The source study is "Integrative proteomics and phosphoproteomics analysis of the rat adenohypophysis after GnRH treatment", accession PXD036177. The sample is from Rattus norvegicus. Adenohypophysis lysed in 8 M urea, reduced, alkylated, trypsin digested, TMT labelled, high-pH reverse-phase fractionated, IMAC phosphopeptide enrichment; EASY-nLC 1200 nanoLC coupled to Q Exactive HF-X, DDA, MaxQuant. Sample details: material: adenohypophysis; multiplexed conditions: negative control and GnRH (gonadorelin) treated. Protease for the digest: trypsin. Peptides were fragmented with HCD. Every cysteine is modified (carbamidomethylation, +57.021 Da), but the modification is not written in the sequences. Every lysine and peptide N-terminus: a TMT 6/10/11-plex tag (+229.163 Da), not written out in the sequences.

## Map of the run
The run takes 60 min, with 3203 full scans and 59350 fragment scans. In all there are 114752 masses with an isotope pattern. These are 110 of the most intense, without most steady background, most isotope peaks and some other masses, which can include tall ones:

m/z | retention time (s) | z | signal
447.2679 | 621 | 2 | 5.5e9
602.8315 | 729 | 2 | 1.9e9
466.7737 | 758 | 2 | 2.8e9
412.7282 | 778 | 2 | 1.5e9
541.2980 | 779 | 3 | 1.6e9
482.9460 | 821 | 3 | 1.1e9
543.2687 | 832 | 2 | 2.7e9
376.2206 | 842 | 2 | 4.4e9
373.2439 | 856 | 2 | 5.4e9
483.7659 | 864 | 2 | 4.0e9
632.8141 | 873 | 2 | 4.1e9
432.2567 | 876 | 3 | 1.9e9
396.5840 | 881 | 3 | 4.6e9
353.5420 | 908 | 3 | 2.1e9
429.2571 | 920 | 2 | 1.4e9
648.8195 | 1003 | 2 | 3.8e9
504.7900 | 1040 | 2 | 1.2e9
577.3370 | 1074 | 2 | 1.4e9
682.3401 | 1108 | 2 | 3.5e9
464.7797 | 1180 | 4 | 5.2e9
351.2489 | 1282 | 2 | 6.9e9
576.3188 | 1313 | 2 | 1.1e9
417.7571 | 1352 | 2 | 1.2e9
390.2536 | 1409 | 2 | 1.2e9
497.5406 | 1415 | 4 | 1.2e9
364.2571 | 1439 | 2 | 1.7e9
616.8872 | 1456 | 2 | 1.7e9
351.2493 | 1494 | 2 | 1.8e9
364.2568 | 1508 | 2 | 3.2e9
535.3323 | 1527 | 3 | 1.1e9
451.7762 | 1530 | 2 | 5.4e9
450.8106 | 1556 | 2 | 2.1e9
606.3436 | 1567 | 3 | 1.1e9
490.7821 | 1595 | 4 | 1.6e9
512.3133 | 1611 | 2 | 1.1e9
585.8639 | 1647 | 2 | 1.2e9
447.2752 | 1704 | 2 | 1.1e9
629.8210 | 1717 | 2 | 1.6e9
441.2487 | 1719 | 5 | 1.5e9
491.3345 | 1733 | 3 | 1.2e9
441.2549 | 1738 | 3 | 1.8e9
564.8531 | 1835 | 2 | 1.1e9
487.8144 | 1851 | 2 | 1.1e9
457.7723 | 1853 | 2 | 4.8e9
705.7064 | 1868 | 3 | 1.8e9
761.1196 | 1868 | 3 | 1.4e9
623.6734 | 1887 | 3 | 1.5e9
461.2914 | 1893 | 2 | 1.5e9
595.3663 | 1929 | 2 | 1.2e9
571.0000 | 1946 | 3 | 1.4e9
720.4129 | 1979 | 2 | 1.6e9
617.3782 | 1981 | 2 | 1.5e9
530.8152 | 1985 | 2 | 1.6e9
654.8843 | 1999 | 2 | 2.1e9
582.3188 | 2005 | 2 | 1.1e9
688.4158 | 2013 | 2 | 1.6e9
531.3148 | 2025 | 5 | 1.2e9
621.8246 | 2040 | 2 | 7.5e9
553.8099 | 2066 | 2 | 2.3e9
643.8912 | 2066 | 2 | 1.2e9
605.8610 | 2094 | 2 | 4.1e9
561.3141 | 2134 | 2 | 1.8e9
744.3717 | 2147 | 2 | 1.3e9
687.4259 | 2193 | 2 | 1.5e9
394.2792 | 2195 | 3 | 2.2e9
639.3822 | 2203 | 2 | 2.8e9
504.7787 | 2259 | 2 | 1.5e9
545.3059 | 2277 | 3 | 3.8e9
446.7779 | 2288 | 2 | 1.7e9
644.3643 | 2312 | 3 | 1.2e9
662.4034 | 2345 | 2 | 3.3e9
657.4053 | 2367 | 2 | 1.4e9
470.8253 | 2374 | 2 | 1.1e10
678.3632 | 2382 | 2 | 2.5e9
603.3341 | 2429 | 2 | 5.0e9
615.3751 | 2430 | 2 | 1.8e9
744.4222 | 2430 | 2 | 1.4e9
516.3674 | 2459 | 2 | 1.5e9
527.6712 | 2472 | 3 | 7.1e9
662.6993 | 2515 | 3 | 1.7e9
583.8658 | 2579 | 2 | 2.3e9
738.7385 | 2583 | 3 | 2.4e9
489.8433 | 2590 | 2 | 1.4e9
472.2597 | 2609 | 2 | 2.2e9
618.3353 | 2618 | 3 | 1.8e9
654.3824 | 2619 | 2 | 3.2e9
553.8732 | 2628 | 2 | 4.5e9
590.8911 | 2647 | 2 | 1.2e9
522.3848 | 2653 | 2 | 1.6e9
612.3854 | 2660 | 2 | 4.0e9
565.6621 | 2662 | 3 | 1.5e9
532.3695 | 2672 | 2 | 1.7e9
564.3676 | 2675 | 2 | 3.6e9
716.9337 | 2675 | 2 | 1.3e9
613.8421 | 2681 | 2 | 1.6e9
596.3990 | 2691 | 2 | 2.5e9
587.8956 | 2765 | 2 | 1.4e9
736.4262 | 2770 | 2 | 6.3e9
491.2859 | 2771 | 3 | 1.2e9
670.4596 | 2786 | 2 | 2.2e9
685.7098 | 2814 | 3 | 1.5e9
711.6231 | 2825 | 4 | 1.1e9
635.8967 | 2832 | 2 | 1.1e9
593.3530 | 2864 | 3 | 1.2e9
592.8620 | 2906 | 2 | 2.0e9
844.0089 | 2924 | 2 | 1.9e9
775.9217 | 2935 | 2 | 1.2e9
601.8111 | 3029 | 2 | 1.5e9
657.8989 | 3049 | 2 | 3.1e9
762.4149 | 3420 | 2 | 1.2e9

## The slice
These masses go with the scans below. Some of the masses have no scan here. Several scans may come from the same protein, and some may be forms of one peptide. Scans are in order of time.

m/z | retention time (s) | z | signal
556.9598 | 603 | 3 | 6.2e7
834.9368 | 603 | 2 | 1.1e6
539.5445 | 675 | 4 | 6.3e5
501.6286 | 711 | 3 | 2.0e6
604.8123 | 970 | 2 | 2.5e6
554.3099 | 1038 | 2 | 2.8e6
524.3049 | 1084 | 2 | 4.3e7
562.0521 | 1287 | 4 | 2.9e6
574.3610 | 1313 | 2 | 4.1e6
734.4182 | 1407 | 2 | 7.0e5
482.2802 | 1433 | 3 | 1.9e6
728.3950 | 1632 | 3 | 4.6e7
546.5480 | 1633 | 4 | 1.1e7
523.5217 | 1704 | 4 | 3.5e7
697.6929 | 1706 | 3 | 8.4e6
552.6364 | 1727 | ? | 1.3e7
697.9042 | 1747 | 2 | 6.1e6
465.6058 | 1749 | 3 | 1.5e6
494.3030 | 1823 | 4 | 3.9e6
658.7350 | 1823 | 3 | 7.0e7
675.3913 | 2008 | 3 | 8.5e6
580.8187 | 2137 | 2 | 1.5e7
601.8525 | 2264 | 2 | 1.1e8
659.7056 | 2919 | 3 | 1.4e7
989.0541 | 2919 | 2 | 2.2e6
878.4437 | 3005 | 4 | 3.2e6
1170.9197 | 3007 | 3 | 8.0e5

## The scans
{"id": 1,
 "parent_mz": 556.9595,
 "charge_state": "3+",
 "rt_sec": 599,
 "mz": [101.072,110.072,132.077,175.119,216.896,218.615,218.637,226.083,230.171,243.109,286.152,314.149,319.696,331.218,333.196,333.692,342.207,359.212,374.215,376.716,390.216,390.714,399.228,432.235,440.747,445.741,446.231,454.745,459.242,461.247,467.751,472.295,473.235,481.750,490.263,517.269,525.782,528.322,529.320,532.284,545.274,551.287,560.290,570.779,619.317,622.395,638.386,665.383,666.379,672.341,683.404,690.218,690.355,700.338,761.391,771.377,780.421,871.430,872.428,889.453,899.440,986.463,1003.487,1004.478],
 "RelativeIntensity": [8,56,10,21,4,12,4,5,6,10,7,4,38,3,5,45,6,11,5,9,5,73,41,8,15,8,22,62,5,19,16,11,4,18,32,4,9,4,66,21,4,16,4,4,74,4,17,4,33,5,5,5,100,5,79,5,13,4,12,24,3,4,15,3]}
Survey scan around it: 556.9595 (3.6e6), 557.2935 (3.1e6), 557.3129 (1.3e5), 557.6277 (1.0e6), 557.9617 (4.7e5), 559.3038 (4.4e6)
Leading candidate: ELGHNQAASASAQR (confident, 99%)
Source protein: Nuclear mitotic apparatus protein 1 (Numa1, F1LW91)
Matched peaks: imm Q 101.072, imm H 110.072, y1 175.119, intact tag 230.171, int(NQ) 243.109, y2-NH3 286.152, a1 331.218, b4^2 333.692, b1 359.212, y3 374.215, b5^2 390.714, b6-H2O^2 445.741, b6-NH3^2 446.231, b6^2 454.745, y4 461.247, b2 472.295, b7-NH3^2 481.750, b7^2 490.263, b8-NH3^2 517.269, b8^2 525.782, b3 529.320, y5 532.284, prec-NH3^3 551.287, b9-H2O^2 560.290, y11^2 570.779, y6 619.317, a4 638.386, b4 666.379, y7-H2O 672.341, y7 690.355, y8 761.391, b5 780.421, y9-NH3 872.428, y9 889.453, y10-NH3 986.463, y10 1003.487

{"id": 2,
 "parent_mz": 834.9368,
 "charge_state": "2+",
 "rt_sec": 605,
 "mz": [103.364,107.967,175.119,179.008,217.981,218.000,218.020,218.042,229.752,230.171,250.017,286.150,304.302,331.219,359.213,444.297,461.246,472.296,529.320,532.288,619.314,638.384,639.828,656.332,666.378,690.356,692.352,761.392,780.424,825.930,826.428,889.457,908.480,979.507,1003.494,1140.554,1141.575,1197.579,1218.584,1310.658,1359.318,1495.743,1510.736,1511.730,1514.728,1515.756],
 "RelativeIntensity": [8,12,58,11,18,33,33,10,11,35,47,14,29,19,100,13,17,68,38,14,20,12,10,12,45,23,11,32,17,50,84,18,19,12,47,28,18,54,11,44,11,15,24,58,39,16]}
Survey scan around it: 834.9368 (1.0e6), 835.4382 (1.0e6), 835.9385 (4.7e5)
The same neutral mass as scan 1, in a different charge state and at about the same time. Shared peaks include that scan's y1, y4, y5, y6, y7, y8, y9 and y10.
Leading candidate: ELGHNQAASASAQR (confident, 99%)
Source protein: Nuclear mitotic apparatus protein 1 (Numa1, F1LW91)
Matched peaks: y1 175.119, intact tag 230.171, y2-NH3 286.150, a1 331.219, b1 359.213, a2 444.297, y4 461.246, b2 472.296, b3 529.320, y5 532.288, y6 619.314, a4 638.384, b11-NH3^2 639.828, b4 666.378, y7 690.356, y8 761.392, b5 780.424, prec-H2O^2 825.930, prec-NH3^2 826.428, y9 889.457, b6 908.480, b7 979.507, y10 1003.494, y11 1140.554, y12 1197.579, y13 1310.658

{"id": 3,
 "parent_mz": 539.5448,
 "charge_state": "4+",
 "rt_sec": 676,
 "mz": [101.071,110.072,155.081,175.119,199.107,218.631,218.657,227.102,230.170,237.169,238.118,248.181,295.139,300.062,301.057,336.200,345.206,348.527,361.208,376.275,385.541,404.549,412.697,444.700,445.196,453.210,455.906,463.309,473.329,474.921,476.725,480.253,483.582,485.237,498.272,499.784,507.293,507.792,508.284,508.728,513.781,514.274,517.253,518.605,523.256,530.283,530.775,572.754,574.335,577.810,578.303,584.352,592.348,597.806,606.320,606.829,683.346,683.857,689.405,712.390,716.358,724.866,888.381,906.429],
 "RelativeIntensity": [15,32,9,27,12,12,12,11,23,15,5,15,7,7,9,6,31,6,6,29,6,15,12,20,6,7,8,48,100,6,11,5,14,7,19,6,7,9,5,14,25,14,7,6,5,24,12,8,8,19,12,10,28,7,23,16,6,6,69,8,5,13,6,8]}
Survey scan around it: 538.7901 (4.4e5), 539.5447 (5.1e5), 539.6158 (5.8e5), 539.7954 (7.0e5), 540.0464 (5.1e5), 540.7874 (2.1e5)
Leading candidate: RVSSETHQGPGTPESK (confident, 99%)
Source protein: Nuclear mitotic apparatus protein 1 (Numa1, F1LW91)
Matched peaks: imm Q 101.071, imm H 110.072, intact tag 230.170, y4-H2O^2 336.200, y4^2 345.206, y1 376.275, b8^3 385.541, b9^3 404.549, b11^3 455.906, y2 463.309, b7^2 513.781, y3-H2O 574.335, b8^2 577.810, y3 592.348, b9-NH3^2 597.806, b9^2 606.320, b11^2 683.346, y4 689.405, b12-H2O^2 724.866

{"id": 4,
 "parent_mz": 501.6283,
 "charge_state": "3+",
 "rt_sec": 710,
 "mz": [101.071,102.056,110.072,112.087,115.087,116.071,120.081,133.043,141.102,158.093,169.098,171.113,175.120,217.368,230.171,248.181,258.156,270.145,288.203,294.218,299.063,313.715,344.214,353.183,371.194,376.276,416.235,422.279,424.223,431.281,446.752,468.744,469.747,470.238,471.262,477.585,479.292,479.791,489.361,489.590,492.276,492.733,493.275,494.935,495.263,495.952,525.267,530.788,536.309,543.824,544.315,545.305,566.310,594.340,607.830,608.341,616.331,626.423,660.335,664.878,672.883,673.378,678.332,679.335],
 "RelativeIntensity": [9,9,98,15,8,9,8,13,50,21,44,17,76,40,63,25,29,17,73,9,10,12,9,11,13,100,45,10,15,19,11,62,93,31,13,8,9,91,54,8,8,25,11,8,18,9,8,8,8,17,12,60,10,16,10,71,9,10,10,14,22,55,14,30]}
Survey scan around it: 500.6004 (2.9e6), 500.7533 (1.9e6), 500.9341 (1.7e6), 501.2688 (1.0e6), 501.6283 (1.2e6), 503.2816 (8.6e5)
Leading candidate: KQQN(deam)QELR (confident, 98%)
Source protein: Nuclear mitotic apparatus protein 1 (Numa1, F1LW91)
Matched peaks: imm Q 101.071, imm E 102.056, imm R-NH3 112.087, y1-NH3 158.093, y1 175.120, intact tag 230.171, y2 288.203, b1^2 294.218, int(QEL-H2O) 353.183, int(QEL) 371.194, b3^2 422.279, b4^2 479.791, prec-NH3^3 495.952, b5^2 543.824, y4 545.305, b6^2 608.341, y5 660.335, b7^2 664.878

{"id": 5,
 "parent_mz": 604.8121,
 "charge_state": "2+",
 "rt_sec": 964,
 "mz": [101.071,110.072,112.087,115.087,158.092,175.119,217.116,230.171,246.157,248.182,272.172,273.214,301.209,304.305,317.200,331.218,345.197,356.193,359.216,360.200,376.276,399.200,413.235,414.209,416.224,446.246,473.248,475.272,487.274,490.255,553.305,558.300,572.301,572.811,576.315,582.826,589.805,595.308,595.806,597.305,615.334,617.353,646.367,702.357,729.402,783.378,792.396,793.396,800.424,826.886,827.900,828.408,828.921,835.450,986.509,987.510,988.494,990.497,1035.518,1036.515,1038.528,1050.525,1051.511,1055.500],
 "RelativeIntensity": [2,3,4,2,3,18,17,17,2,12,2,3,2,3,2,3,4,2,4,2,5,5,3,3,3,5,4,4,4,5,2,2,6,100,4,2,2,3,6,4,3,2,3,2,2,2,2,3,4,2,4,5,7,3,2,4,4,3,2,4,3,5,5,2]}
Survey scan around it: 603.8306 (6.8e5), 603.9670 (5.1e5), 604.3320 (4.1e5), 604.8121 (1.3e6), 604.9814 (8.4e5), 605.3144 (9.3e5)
Leading candidate: DSLTM(ox)PGSR (probable, 90%)
Source protein: Serine/threonine-protein kinase MARK2 (Mark2, A0A8I5Y7M0)
Matched peaks: imm R-NH3 112.087, y1-NH3 158.092, y1 175.119, intact tag 230.171, a1 317.200, b1 345.197, y4-NH3 399.200, y4 416.224, prec-CH4SO^2 572.811, prec-H2O^2 595.806, b4 646.367, b5-CH4SO 729.402, b5 793.396, y8-CH4SO 800.424

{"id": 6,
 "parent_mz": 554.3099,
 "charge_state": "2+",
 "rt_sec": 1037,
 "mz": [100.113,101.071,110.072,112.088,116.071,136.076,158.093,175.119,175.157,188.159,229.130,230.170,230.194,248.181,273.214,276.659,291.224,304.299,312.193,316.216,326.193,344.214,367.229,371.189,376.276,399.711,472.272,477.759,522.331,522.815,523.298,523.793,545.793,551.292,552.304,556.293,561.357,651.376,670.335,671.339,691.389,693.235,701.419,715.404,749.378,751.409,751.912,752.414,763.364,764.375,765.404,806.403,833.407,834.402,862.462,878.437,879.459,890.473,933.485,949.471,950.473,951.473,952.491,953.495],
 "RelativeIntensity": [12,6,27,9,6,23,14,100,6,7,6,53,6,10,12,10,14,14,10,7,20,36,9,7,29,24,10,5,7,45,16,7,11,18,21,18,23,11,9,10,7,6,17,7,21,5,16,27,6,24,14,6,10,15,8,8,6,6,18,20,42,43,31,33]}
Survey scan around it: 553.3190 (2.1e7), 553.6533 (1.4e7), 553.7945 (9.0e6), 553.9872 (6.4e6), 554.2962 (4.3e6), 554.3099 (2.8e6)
Leading candidate: NQYNLAR (probable, 95%)
Source protein: Ubiquitin conjugating enzyme E2 Q2 (Ube2q2, D4A1G2)
Matched peaks: imm Q 101.071, imm R-NH3 112.088, imm Y 136.076, y1-NH3 158.093, y1 175.119, y2-NH3 229.130, intact tag 230.170, a1 316.216, b1 344.214, b2 472.272, prec-NH3^2 545.793, b4 749.378, b5 862.462

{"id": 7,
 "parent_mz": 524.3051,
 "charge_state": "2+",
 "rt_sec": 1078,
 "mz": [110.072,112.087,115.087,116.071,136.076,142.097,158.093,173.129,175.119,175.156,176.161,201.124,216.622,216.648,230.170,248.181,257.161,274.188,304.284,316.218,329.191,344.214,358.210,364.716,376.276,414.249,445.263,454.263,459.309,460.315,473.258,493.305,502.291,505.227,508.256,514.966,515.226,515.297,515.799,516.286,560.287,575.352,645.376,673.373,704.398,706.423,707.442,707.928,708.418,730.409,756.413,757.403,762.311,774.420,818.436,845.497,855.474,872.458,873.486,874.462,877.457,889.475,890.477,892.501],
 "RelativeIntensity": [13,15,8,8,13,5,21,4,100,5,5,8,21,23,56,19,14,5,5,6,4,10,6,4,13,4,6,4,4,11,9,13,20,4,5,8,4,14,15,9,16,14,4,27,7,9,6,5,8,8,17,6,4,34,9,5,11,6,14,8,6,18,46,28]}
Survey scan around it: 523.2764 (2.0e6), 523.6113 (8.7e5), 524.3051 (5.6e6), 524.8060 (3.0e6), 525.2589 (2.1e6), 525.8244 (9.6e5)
Leading candidate: NESLTVR (confident, 99%)
Source protein: Nuclear mitotic apparatus protein 1 (Numa1, F1LW91)
Matched peaks: imm R-NH3 112.087, y1-NH3 158.093, int(SL-CO) 173.129, y1 175.119, int(SL) 201.124, intact tag 230.170, y2-NH3 257.161, y2 274.188, a1 316.218, b1 344.214, y3-NH3 358.210, a2 445.263, b2 473.258, prec-H2O^2 515.297, prec-H2O^2+i 515.799, b3 560.287, y5 575.352, a4 645.376, b4 673.373, y6 704.398, b5-H2O 756.413, b5 774.420, a6 845.497, b6-H2O 855.474, b6 873.486

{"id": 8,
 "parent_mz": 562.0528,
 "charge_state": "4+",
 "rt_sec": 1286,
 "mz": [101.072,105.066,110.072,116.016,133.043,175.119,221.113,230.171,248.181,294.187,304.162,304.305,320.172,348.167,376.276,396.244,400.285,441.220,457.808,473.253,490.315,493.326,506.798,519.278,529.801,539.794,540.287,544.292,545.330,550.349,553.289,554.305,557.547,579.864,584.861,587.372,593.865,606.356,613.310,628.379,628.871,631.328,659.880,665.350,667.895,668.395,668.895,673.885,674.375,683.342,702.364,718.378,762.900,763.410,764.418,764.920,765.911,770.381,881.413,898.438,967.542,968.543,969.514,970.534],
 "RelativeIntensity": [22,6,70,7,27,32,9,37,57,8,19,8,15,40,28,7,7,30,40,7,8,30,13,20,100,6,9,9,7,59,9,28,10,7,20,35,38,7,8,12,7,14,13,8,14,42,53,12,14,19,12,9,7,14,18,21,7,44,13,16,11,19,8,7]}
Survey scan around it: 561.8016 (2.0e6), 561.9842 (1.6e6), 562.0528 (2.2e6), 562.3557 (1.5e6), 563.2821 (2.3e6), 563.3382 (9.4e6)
Leading candidate: KVLDANSCQSELHER picked at isotope +1 (confident, 99%)
Source protein: Serine/threonine-protein kinase MARK2 (Mark2, A0A8I5Y7M0)
Matched peaks: imm Q 101.072, imm H 110.072, imm C(cam) 133.043, y1 175.119, y3^2 221.113, intact tag 230.171, y2 304.162, y3 441.220, b4^2 457.808, b5^2 493.326, b6^2 550.349, y4 554.305, prec-NH3^4 557.547, b7-H2O^2 584.861, b7^2 593.865, b8^2 673.885, y5 683.342, y6 770.381, y7-NH3 881.413, y7 898.438

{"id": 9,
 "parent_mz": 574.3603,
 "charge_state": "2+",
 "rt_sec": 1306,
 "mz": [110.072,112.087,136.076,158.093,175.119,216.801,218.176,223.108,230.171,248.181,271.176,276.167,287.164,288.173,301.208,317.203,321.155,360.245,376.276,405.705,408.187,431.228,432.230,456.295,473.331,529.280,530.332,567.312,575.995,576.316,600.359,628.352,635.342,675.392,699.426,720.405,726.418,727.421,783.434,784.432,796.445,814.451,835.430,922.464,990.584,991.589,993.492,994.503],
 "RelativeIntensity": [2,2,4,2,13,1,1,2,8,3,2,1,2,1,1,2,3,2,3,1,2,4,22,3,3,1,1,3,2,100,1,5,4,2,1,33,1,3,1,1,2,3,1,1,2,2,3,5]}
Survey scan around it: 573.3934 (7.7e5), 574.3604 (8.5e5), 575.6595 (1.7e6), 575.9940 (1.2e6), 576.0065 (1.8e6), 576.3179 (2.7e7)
Leading candidate: ASSSLPK (probable, 90%)
Source protein: Leydig cell tumor 10 kDa protein (Q05310)
Matched peaks: intact tag 230.171, b1 301.208, a2 360.245, y1 376.276, y2-NH3 456.295, y2 473.331, b5 675.392

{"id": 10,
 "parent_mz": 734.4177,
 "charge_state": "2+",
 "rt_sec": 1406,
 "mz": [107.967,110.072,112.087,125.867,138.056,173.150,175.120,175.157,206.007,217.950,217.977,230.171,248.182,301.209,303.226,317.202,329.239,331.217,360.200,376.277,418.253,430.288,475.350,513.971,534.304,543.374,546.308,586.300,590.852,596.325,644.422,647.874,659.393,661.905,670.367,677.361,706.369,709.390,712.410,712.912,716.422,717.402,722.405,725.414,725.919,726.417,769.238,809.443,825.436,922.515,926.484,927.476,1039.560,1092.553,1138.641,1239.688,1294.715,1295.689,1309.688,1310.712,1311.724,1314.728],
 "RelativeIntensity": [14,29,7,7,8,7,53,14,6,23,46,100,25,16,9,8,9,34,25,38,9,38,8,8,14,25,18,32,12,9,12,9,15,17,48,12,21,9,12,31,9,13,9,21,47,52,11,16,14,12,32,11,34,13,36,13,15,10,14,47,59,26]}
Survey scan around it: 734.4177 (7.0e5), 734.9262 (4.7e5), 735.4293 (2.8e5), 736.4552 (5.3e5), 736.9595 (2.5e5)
Leading candidate: STQISCSVK (probable, 90%)
Source protein: Zinc finger protein 446 (Zfp446, A0A8I6G8G3)
Matched peaks: intact tag 230.171, b1 317.202, y1 376.277, b2 418.253, y2 475.350, b3 546.308, b4 659.393, y4 722.405, prec-H2O^2 725.414, y5 809.443, y6 922.515, b8 1092.553

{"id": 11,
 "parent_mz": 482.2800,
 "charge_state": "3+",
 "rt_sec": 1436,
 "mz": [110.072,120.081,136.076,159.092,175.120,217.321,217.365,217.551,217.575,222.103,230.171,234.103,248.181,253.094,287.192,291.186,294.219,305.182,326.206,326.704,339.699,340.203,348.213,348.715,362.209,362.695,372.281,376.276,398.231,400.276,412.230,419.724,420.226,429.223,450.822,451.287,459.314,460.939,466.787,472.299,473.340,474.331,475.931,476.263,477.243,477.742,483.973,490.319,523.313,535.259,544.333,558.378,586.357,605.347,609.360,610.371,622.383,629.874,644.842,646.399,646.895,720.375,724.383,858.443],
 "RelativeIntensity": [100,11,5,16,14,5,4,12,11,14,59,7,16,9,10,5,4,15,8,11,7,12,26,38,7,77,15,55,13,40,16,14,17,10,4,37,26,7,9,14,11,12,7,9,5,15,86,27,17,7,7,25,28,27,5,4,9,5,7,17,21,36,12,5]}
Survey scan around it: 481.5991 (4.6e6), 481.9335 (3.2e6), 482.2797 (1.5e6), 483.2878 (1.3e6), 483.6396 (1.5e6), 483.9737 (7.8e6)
Leading candidate: IEHDVVM(ox)K (confident, 99%)
Source protein: Leydig cell tumor 10 kDa protein (Q05310)
Matched peaks: imm H 110.072, intact tag 230.171, b3^2 305.182, b4^2 362.695, y1 376.276, b5^2 412.230, y2-CH4SO 459.314, b2 472.299, y2 523.313, y3-NH3 605.347, b3 609.360, y3 622.383, b4 724.383

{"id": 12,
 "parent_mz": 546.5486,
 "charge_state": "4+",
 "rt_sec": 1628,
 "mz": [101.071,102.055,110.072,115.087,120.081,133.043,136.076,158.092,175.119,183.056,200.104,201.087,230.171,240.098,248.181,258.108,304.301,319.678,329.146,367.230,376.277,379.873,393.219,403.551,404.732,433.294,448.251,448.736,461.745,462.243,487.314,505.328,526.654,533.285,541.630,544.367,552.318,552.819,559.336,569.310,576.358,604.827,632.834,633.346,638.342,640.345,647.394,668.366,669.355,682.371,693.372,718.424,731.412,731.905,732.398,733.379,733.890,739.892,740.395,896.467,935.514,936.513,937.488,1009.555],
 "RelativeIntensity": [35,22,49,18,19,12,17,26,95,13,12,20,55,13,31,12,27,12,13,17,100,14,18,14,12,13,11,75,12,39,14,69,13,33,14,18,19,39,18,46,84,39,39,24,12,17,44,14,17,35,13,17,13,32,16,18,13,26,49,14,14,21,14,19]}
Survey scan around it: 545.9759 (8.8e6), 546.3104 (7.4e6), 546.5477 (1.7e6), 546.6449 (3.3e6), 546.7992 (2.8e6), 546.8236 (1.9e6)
Leading candidate: HLCQQLQAEQAAAEK (confident, 99%)
Source protein: Nuclear mitotic apparatus protein 1 (Numa1, F1LW91)
Matched peaks: imm Q 101.071, imm E 102.055, imm H 110.072, imm C(cam) 133.043, intact tag 230.171, int(QAE) 329.146, b1 367.230, y1 376.277, b5^2 448.736, y2-H2O 487.314, y2 505.328, y3-NH3 559.336, b7^2 569.310, y3 576.358, b8^2 604.827, b3 640.345, y4 647.394, b9^2 669.355, y5 718.424, b10^2 733.379, b5 896.467, b6 1009.555

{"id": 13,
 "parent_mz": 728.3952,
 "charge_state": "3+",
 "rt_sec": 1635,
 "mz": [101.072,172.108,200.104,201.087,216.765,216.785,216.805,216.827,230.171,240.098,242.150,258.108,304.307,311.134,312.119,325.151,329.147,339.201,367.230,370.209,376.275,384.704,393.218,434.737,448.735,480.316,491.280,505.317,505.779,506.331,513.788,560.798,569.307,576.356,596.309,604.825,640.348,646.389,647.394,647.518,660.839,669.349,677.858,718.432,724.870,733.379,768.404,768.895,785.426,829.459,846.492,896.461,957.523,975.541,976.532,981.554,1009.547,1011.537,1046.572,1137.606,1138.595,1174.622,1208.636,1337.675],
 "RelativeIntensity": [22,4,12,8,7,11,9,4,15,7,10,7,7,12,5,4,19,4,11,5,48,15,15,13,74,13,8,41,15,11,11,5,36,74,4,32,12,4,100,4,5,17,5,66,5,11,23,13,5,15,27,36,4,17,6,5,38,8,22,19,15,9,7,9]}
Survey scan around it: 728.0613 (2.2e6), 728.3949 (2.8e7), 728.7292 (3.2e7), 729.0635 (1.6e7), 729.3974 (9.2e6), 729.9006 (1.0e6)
The same neutral mass as scan 12, at another charge and at about the same time. Shared peaks include scan 12's b8^2, b9^2, b10^2, y1, y2, y3, y4 and y5.
Leading candidate: HLCQQLQAEQAAAEK (confident, 99%)
Source protein: Nuclear mitotic apparatus protein 1 (Numa1, F1LW91)
Matched peaks: imm Q 101.072, int(QA-CO) 172.108, int(QA) 200.104, int(AE) 201.087, intact tag 230.171, int(EQ-H2O) 240.098, int(QL) 242.150, int(EQ) 258.108, int(QAE-H2O) 311.134, int(QAE) 329.147, b1 367.230, int(QQL) 370.209, y1 376.275, b4^2 384.704, b5^2 448.735, b2 480.316, y2 505.317, b7-NH3^2 560.798, b7^2 569.307, y3 576.356, b8-NH3^2 596.309, b8^2 604.825, b3 640.348, y4 647.394, b9-NH3^2 660.839, b9^2 669.349, y5 718.432, b10-NH3^2 724.870, b10^2 733.379, b4 768.404, b11^2 768.895, y6-NH3 829.459, y6 846.492, b5 896.461, y7-H2O 957.523, y7 975.541, a6 981.554, b6 1009.547, y8 1046.572, b7 1137.606, y9 1174.622, b8 1208.636, b9 1337.675

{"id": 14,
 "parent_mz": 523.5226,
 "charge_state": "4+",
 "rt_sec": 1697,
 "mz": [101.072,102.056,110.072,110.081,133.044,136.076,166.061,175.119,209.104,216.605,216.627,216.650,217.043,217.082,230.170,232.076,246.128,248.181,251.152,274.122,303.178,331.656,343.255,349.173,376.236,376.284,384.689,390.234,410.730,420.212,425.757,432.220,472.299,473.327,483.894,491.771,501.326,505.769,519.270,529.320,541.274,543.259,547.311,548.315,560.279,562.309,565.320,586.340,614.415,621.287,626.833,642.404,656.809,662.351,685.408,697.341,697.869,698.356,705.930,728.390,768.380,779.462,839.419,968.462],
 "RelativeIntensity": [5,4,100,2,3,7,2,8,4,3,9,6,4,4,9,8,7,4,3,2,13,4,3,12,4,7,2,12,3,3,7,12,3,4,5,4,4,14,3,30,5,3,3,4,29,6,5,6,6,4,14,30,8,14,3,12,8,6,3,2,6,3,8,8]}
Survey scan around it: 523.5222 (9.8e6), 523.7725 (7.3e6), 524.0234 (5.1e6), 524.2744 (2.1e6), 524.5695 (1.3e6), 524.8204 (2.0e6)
Leading candidate: IGELHACIEAAHQEQR (confident, 99%)
Source protein: Nuclear mitotic apparatus protein 1 (Numa1, F1LW91)
Matched peaks: imm Q 101.072, imm E 102.056, imm H 110.072, imm C(cam) 133.044, y1 175.119, int(HA) 209.104, intact tag 230.170, int(AC) 232.076, int(CI-CO) 246.128, int(LH) 251.152, int(CI) 274.122, y2 303.178, b1 343.255, y5^2 349.173, y6^2 384.689, b5^2 390.234, y7^2 420.212, b6^2 425.757, y3 432.220, y12^3 483.894, a3 501.326, b7^2 505.769, prec-NH3^4 519.270, b3 529.320, y9^2 541.274, y4 560.279, b8^2 562.309, y10^2 621.287, b9^2 626.833, b4 642.404, y11^2 656.809, b10^2 662.351, y5 697.341, b11^2 697.869, y6 768.380, b5 779.462, y7 839.419, y8 968.462

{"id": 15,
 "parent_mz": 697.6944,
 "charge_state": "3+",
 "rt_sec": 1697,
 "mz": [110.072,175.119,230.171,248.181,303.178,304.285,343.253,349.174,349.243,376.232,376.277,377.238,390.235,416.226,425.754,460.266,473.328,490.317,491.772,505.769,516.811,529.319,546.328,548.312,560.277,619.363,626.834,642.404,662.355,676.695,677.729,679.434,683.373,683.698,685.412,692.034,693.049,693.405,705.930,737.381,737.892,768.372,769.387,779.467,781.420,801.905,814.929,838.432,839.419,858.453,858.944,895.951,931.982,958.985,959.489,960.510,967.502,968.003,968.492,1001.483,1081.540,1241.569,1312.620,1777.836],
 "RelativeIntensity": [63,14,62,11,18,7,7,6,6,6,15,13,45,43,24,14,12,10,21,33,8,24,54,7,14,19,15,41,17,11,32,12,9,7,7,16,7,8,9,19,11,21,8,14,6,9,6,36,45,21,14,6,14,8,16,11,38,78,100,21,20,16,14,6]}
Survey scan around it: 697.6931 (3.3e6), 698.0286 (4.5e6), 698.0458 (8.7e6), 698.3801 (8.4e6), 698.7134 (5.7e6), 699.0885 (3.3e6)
The same neutral mass as scan 14, in a different charge state and at about the same time. Shared peaks include that scan's b9^2, b10^2, y1, y2, y4, y5^2, y6 and y7.
Leading candidate: IGELHACIEAAHQEQR (confident, 99%)
Source protein: Nuclear mitotic apparatus protein 1 (Numa1, F1LW91)
Matched peaks: imm H 110.072, y1 175.119, intact tag 230.171, y2 303.178, b1 343.253, y5^2 349.174, b5^2 390.235, b6^2 425.754, b7^2 505.769, b3 529.319, y4 560.277, b9^2 626.834, b4 642.404, b10^2 662.355, y6 768.372, b5 779.467, y7 839.419, b15^2 958.985, b15^2+i 959.489, y9 1081.540, y10 1241.569, y11 1312.620

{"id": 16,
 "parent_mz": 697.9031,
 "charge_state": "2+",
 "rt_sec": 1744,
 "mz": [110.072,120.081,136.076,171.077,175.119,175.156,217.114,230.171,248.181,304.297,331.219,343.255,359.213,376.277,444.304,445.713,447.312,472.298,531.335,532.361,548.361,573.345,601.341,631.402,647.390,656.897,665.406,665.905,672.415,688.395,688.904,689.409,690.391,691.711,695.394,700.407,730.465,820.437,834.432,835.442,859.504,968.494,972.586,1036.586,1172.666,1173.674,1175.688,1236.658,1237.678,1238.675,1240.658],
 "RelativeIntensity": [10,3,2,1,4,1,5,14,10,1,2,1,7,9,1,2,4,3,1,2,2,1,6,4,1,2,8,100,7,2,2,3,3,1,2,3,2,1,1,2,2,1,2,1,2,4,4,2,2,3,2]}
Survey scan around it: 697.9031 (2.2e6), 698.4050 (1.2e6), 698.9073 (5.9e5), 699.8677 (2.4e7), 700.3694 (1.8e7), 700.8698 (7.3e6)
Leading candidate: ELEVM(ox)TAK (confident, 99%)
Source protein: Nuclear mitotic apparatus protein 1 (Numa1, F1LW91)
Matched peaks: intact tag 230.171, a1 331.219, b1 359.213, y1 376.277, a2 444.304, y2 447.312, b2 472.298, y3-NH3 531.335, y3 548.361, a3 573.345, b3 601.341, y4-CH4SO 631.402, prec-CH4SO^2 665.905, a4 672.415, prec-H2O^2 688.904, prec-H2O^2+i 689.409, y4 695.394, b4 700.407, y5-CH4SO 730.465, y6-CH4SO 859.504, y7-CH4SO 972.586, y7 1036.586

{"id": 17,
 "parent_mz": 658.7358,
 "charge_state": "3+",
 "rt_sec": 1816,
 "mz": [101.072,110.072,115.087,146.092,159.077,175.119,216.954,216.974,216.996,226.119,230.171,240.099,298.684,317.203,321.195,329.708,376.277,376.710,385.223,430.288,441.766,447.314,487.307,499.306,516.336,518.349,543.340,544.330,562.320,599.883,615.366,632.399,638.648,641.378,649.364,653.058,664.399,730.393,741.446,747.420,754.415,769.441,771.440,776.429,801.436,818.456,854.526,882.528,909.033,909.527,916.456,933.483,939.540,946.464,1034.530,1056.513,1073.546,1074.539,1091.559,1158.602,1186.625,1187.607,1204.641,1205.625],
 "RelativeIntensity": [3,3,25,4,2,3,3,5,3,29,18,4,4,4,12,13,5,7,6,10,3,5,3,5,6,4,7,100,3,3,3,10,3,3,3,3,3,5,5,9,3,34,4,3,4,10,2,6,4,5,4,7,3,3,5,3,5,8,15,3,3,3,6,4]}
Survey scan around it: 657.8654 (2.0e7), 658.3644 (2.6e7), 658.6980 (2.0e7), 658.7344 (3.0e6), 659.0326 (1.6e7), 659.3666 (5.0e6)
Leading candidate: LKEQQLEEAAK (probable, 90%)
Source protein: Nuclear mitotic apparatus protein 1 (Numa1, F1LW91)
Matched peaks: imm Q 101.072, intact tag 230.171, y1 376.277, y2-NH3 430.288, y2 447.314, y3 518.349, b5^2 543.340, b6^2 599.883, prec-NH3^3 653.058, b7^2 664.399, y5 776.429

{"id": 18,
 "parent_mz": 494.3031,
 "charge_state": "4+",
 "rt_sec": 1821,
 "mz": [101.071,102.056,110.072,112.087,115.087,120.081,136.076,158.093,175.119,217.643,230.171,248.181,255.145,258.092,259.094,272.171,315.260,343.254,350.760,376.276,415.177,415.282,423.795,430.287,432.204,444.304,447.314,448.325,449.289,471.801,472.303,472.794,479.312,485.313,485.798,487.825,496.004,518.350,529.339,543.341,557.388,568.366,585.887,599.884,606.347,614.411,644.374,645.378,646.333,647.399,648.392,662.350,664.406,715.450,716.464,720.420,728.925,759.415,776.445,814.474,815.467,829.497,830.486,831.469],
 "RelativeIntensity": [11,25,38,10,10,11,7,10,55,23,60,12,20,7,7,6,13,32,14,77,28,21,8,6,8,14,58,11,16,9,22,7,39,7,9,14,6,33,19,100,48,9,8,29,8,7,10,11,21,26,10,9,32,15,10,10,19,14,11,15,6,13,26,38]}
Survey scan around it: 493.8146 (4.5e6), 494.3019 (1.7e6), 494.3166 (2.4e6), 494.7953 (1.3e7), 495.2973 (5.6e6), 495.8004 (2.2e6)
Same neutral mass as scan 17, at another charge and at about the same time. Shared peaks include scan 17's b5^2, b6^2, b7^2, y1, y2 and y3.
Leading candidate: LKEQQLEEAAK (confident, 99%)
Source protein: Nuclear mitotic apparatus protein 1 (Numa1, F1LW91)
Matched peaks: imm Q 101.071, imm E 102.056, intact tag 230.171, int(EE) 259.094, a1 315.260, b1 343.254, b2^2 350.760, y1 376.276, b3^2 415.282, y2-NH3 430.287, y2 447.314, b4^2 479.312, y3 518.350, b5^2 543.341, b6^2 599.884, y4 647.399, b7^2 664.406, b8-NH3^2 720.420, b8^2 728.925, y5-NH3 759.415

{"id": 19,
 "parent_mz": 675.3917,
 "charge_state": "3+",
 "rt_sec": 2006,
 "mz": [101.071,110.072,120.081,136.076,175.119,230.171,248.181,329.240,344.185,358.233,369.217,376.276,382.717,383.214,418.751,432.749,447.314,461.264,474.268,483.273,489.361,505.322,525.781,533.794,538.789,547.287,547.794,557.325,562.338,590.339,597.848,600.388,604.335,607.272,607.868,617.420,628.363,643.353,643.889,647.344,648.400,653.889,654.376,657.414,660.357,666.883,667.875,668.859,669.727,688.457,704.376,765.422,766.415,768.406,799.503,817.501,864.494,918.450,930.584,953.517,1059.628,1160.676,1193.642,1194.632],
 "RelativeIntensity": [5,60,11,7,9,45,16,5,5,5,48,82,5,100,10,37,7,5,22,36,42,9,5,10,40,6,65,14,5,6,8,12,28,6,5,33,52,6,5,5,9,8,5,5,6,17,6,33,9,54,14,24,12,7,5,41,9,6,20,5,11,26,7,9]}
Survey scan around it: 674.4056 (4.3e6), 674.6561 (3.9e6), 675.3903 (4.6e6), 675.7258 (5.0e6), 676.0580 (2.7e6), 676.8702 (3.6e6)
Leading candidate: QAQAHVTELEAQLK (confident, 99%)
Source protein: Nuclear mitotic apparatus protein 1 (Numa1, F1LW91)
Matched peaks: imm Q 101.071, imm H 110.072, intact tag 230.171, int(TEL) 344.185, b1 358.233, y1 376.276, b5^2 383.214, b6^2 432.749, b7-H2O^2 474.268, b7^2 483.273, y2 489.361, b8-H2O^2 538.789, b8^2 547.794, b3 557.325, y3-NH3 600.388, b9^2 604.335, y3 617.420, b4 628.363, b10^2 668.859, y4 688.457, b11^2 704.376, b5 765.422, b12^2 768.406, y5 817.501, b6 864.494, y6 930.584, y7 1059.628, y8 1160.676

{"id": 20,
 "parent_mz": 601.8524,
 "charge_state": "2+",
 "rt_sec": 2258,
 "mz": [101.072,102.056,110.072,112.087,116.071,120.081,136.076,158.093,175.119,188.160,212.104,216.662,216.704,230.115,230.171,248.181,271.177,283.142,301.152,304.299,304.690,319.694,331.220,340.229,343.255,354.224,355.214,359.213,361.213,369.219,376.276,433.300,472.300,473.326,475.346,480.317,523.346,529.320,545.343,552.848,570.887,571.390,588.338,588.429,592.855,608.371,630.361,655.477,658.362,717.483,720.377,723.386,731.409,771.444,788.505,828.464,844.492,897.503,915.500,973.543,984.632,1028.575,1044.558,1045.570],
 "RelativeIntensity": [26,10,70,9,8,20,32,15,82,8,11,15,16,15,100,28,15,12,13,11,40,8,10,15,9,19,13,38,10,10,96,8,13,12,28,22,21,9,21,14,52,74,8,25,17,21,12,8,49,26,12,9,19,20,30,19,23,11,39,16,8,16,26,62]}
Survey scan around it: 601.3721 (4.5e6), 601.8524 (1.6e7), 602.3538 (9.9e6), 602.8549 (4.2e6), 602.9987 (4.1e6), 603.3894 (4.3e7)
Leading candidate: ELGELGSLR (confident, 99%)
Source protein: Nuclear mitotic apparatus protein 1 (Numa1, F1LW91)
Matched peaks: imm E 102.056, imm R-NH3 112.087, y1-NH3 158.093, y1 175.119, intact tag 230.171, y2-NH3 271.177, a1 331.220, b1 359.213, b2 472.300, b3 529.320, y5 545.343, prec-H2O^2 592.855, b4 658.362, y7 731.409, b5 771.444, b6 828.464, y8 844.492, b7-H2O 897.503, b7 915.500, b8 1028.575

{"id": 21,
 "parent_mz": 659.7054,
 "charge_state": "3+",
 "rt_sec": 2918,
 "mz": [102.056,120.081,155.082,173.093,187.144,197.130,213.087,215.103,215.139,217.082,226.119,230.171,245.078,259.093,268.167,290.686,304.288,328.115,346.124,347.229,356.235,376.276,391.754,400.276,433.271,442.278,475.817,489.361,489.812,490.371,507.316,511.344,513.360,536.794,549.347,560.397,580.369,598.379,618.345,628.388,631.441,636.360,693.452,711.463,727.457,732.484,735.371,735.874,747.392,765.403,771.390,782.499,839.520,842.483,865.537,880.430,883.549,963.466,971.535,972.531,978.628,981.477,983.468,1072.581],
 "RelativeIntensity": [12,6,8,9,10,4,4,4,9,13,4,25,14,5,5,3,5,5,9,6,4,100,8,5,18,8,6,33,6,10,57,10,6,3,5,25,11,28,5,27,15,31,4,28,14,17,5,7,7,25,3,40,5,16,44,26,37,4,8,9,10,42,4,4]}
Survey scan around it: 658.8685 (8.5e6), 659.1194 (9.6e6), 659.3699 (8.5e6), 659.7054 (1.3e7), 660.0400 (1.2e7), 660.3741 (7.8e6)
Leading candidate: PALSLATITDEEMK (confident, 99%)
Source protein: Nuclear mitotic apparatus protein 1 (Numa1, F1LW91)
Matched peaks: imm E 102.056, int(AT-H2O) 155.082, int(AT) 173.093, int(TI-CO) 187.144, int(TI-H2O) 197.130, int(TI) 215.139, int(TD) 217.082, intact tag 230.171, int(DE) 245.078, int(EE) 259.093, int(TDE-H2O) 328.115, int(TDE) 346.124, y1 376.276, y2 507.316, b3 511.344, b4-H2O 580.369, b4 598.379, y3-H2O 618.345, y3 636.360, b5-H2O 693.452, b5 711.463, y4-H2O 747.392, y4 765.403, b6 782.499, b7-H2O 865.537, y5 880.430, b7 883.549, y6-H2O 963.466, b8-H2O 978.628, y6 981.477

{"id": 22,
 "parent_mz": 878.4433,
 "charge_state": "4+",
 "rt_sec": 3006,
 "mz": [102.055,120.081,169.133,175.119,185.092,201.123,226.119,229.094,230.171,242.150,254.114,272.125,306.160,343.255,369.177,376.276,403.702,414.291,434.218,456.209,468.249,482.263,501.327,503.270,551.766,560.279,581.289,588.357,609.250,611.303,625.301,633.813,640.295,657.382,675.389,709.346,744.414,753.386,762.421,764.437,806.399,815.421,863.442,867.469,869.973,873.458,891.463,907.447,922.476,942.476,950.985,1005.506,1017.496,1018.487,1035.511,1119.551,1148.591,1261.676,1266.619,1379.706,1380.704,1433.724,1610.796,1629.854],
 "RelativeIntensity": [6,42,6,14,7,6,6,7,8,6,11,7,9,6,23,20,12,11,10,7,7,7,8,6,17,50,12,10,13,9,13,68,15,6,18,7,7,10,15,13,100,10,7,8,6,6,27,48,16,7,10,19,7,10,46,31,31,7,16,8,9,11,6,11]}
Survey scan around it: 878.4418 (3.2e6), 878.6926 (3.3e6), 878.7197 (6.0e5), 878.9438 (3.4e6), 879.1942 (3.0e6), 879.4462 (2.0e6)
Leading candidate: IASSSSENNFLSGSPSSPVGDILQTPQFQMR (confident, 99%)
Source protein: Nuclear mitotic apparatus protein 1 (Numa1, F1LW91)
Matched peaks: imm E 102.055, imm F 120.081, y1 175.119, int(SP) 185.092, int(LS) 201.123, int(PQ) 226.119, int(NN) 229.094, intact tag 230.171, int(LQ) 242.150, int(SPS-H2O) 254.114, int(SPS) 272.125, y2 306.160, b1 343.255, int(PSSP) 369.177, y6^2 403.702, b2 414.291, y3 434.218, int(PSSPV) 468.249, int(PVGDI) 482.263, b3 501.327, y4 581.289, b4 588.357, b5-H2O 657.382, b5 675.389, y5 709.346, b6-H2O 744.414, b6 762.421, y6 806.399, y14^2 815.421, b7-H2O 873.458, b7 891.463, y7 907.447, y17-NH3^2 942.476, y17^2 950.985, b8 1005.506, y8-H2O 1017.496, y8-NH3 1018.487, y8 1035.511, b9 1119.551, y9 1148.591, y10 1261.676, b10 1266.619, b11 1379.706, b11+i 1380.704, y12 1433.724, b14 1610.796, y14 1629.854

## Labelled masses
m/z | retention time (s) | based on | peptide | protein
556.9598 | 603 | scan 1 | ELGHNQAASASAQR | Numa1
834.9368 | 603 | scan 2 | ELGHNQAASASAQR | Numa1
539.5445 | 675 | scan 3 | RVSSETHQGPGTPESK | Numa1
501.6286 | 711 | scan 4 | KQQN(deam)QELR | Numa1
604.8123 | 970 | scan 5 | DSLTM(ox)PGSR | Mark2
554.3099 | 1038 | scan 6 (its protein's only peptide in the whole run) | NQYNLAR | Ube2q2 (rests on one peptide)
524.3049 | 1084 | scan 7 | NESLTVR | Numa1
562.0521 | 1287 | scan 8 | KVLDANSCQSELHER picked at isotope +1 | Mark2
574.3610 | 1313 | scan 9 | ASSSLPK | Leydig cell tumor 10 kDa protein (Q05310)
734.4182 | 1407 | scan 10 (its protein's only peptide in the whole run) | STQISCSVK | Zfp446 (rests on one peptide)
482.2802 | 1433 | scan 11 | IEHDVVM(ox)K | Leydig cell tumor 10 kDa protein (Q05310)
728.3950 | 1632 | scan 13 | HLCQQLQAEQAAAEK | Numa1
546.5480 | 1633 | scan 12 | HLCQQLQAEQAAAEK | Numa1
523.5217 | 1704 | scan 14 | IGELHACIEAAHQEQR | Numa1
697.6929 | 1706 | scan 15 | IGELHACIEAAHQEQR | Numa1
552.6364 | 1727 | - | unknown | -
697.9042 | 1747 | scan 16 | ELEVM(ox)TAK | Numa1
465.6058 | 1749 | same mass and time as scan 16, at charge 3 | ELEVM(ox)TAK | Numa1
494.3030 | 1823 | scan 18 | LKEQQLEEAAK | Numa1
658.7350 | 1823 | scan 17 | LKEQQLEEAAK | Numa1
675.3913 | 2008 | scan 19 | QAQAHVTELEAQLK | Numa1
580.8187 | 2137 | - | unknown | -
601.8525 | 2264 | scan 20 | ELGELGSLR | Numa1
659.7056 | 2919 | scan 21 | PALSLATITDEEMK | Numa1
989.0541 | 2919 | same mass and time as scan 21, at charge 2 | PALSLATITDEEMK | Numa1
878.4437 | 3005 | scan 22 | IASSSSENNFLSGSPSSPVGDILQTPQFQMR | Numa1
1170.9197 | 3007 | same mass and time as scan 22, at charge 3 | IASSSSENNFLSGSPSSPVGDILQTPQFQMR | Numa1

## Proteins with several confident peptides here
- Scans 1, 2, 3, 4, 7, 12, 13, 14, 15, 16, 17, 18, 19, 20, 21 and 22: 12 peptides of Nuclear mitotic apparatus protein 1 (Numa1, F1LW91). These scans cover residues 185-215, 283-289, 556-566, 646-675, 1171-1184, 1359-1373, 1399-1407, 1498-1505, 1619-1626, 1938-1951 and 1983-1998 of its 2106 residues.
- Scans 5 and 8: 2 peptides of Serine/threonine-protein kinase MARK2 (Mark2, A0A8I5Y7M0). These scans cover residues 501-509 and 769-783 of its 841 residues.
- Scans 9 and 11: 2 peptides of Leydig cell tumor 10 kDa protein (Q05310). These scans cover residues 58-72 of its 93 residues.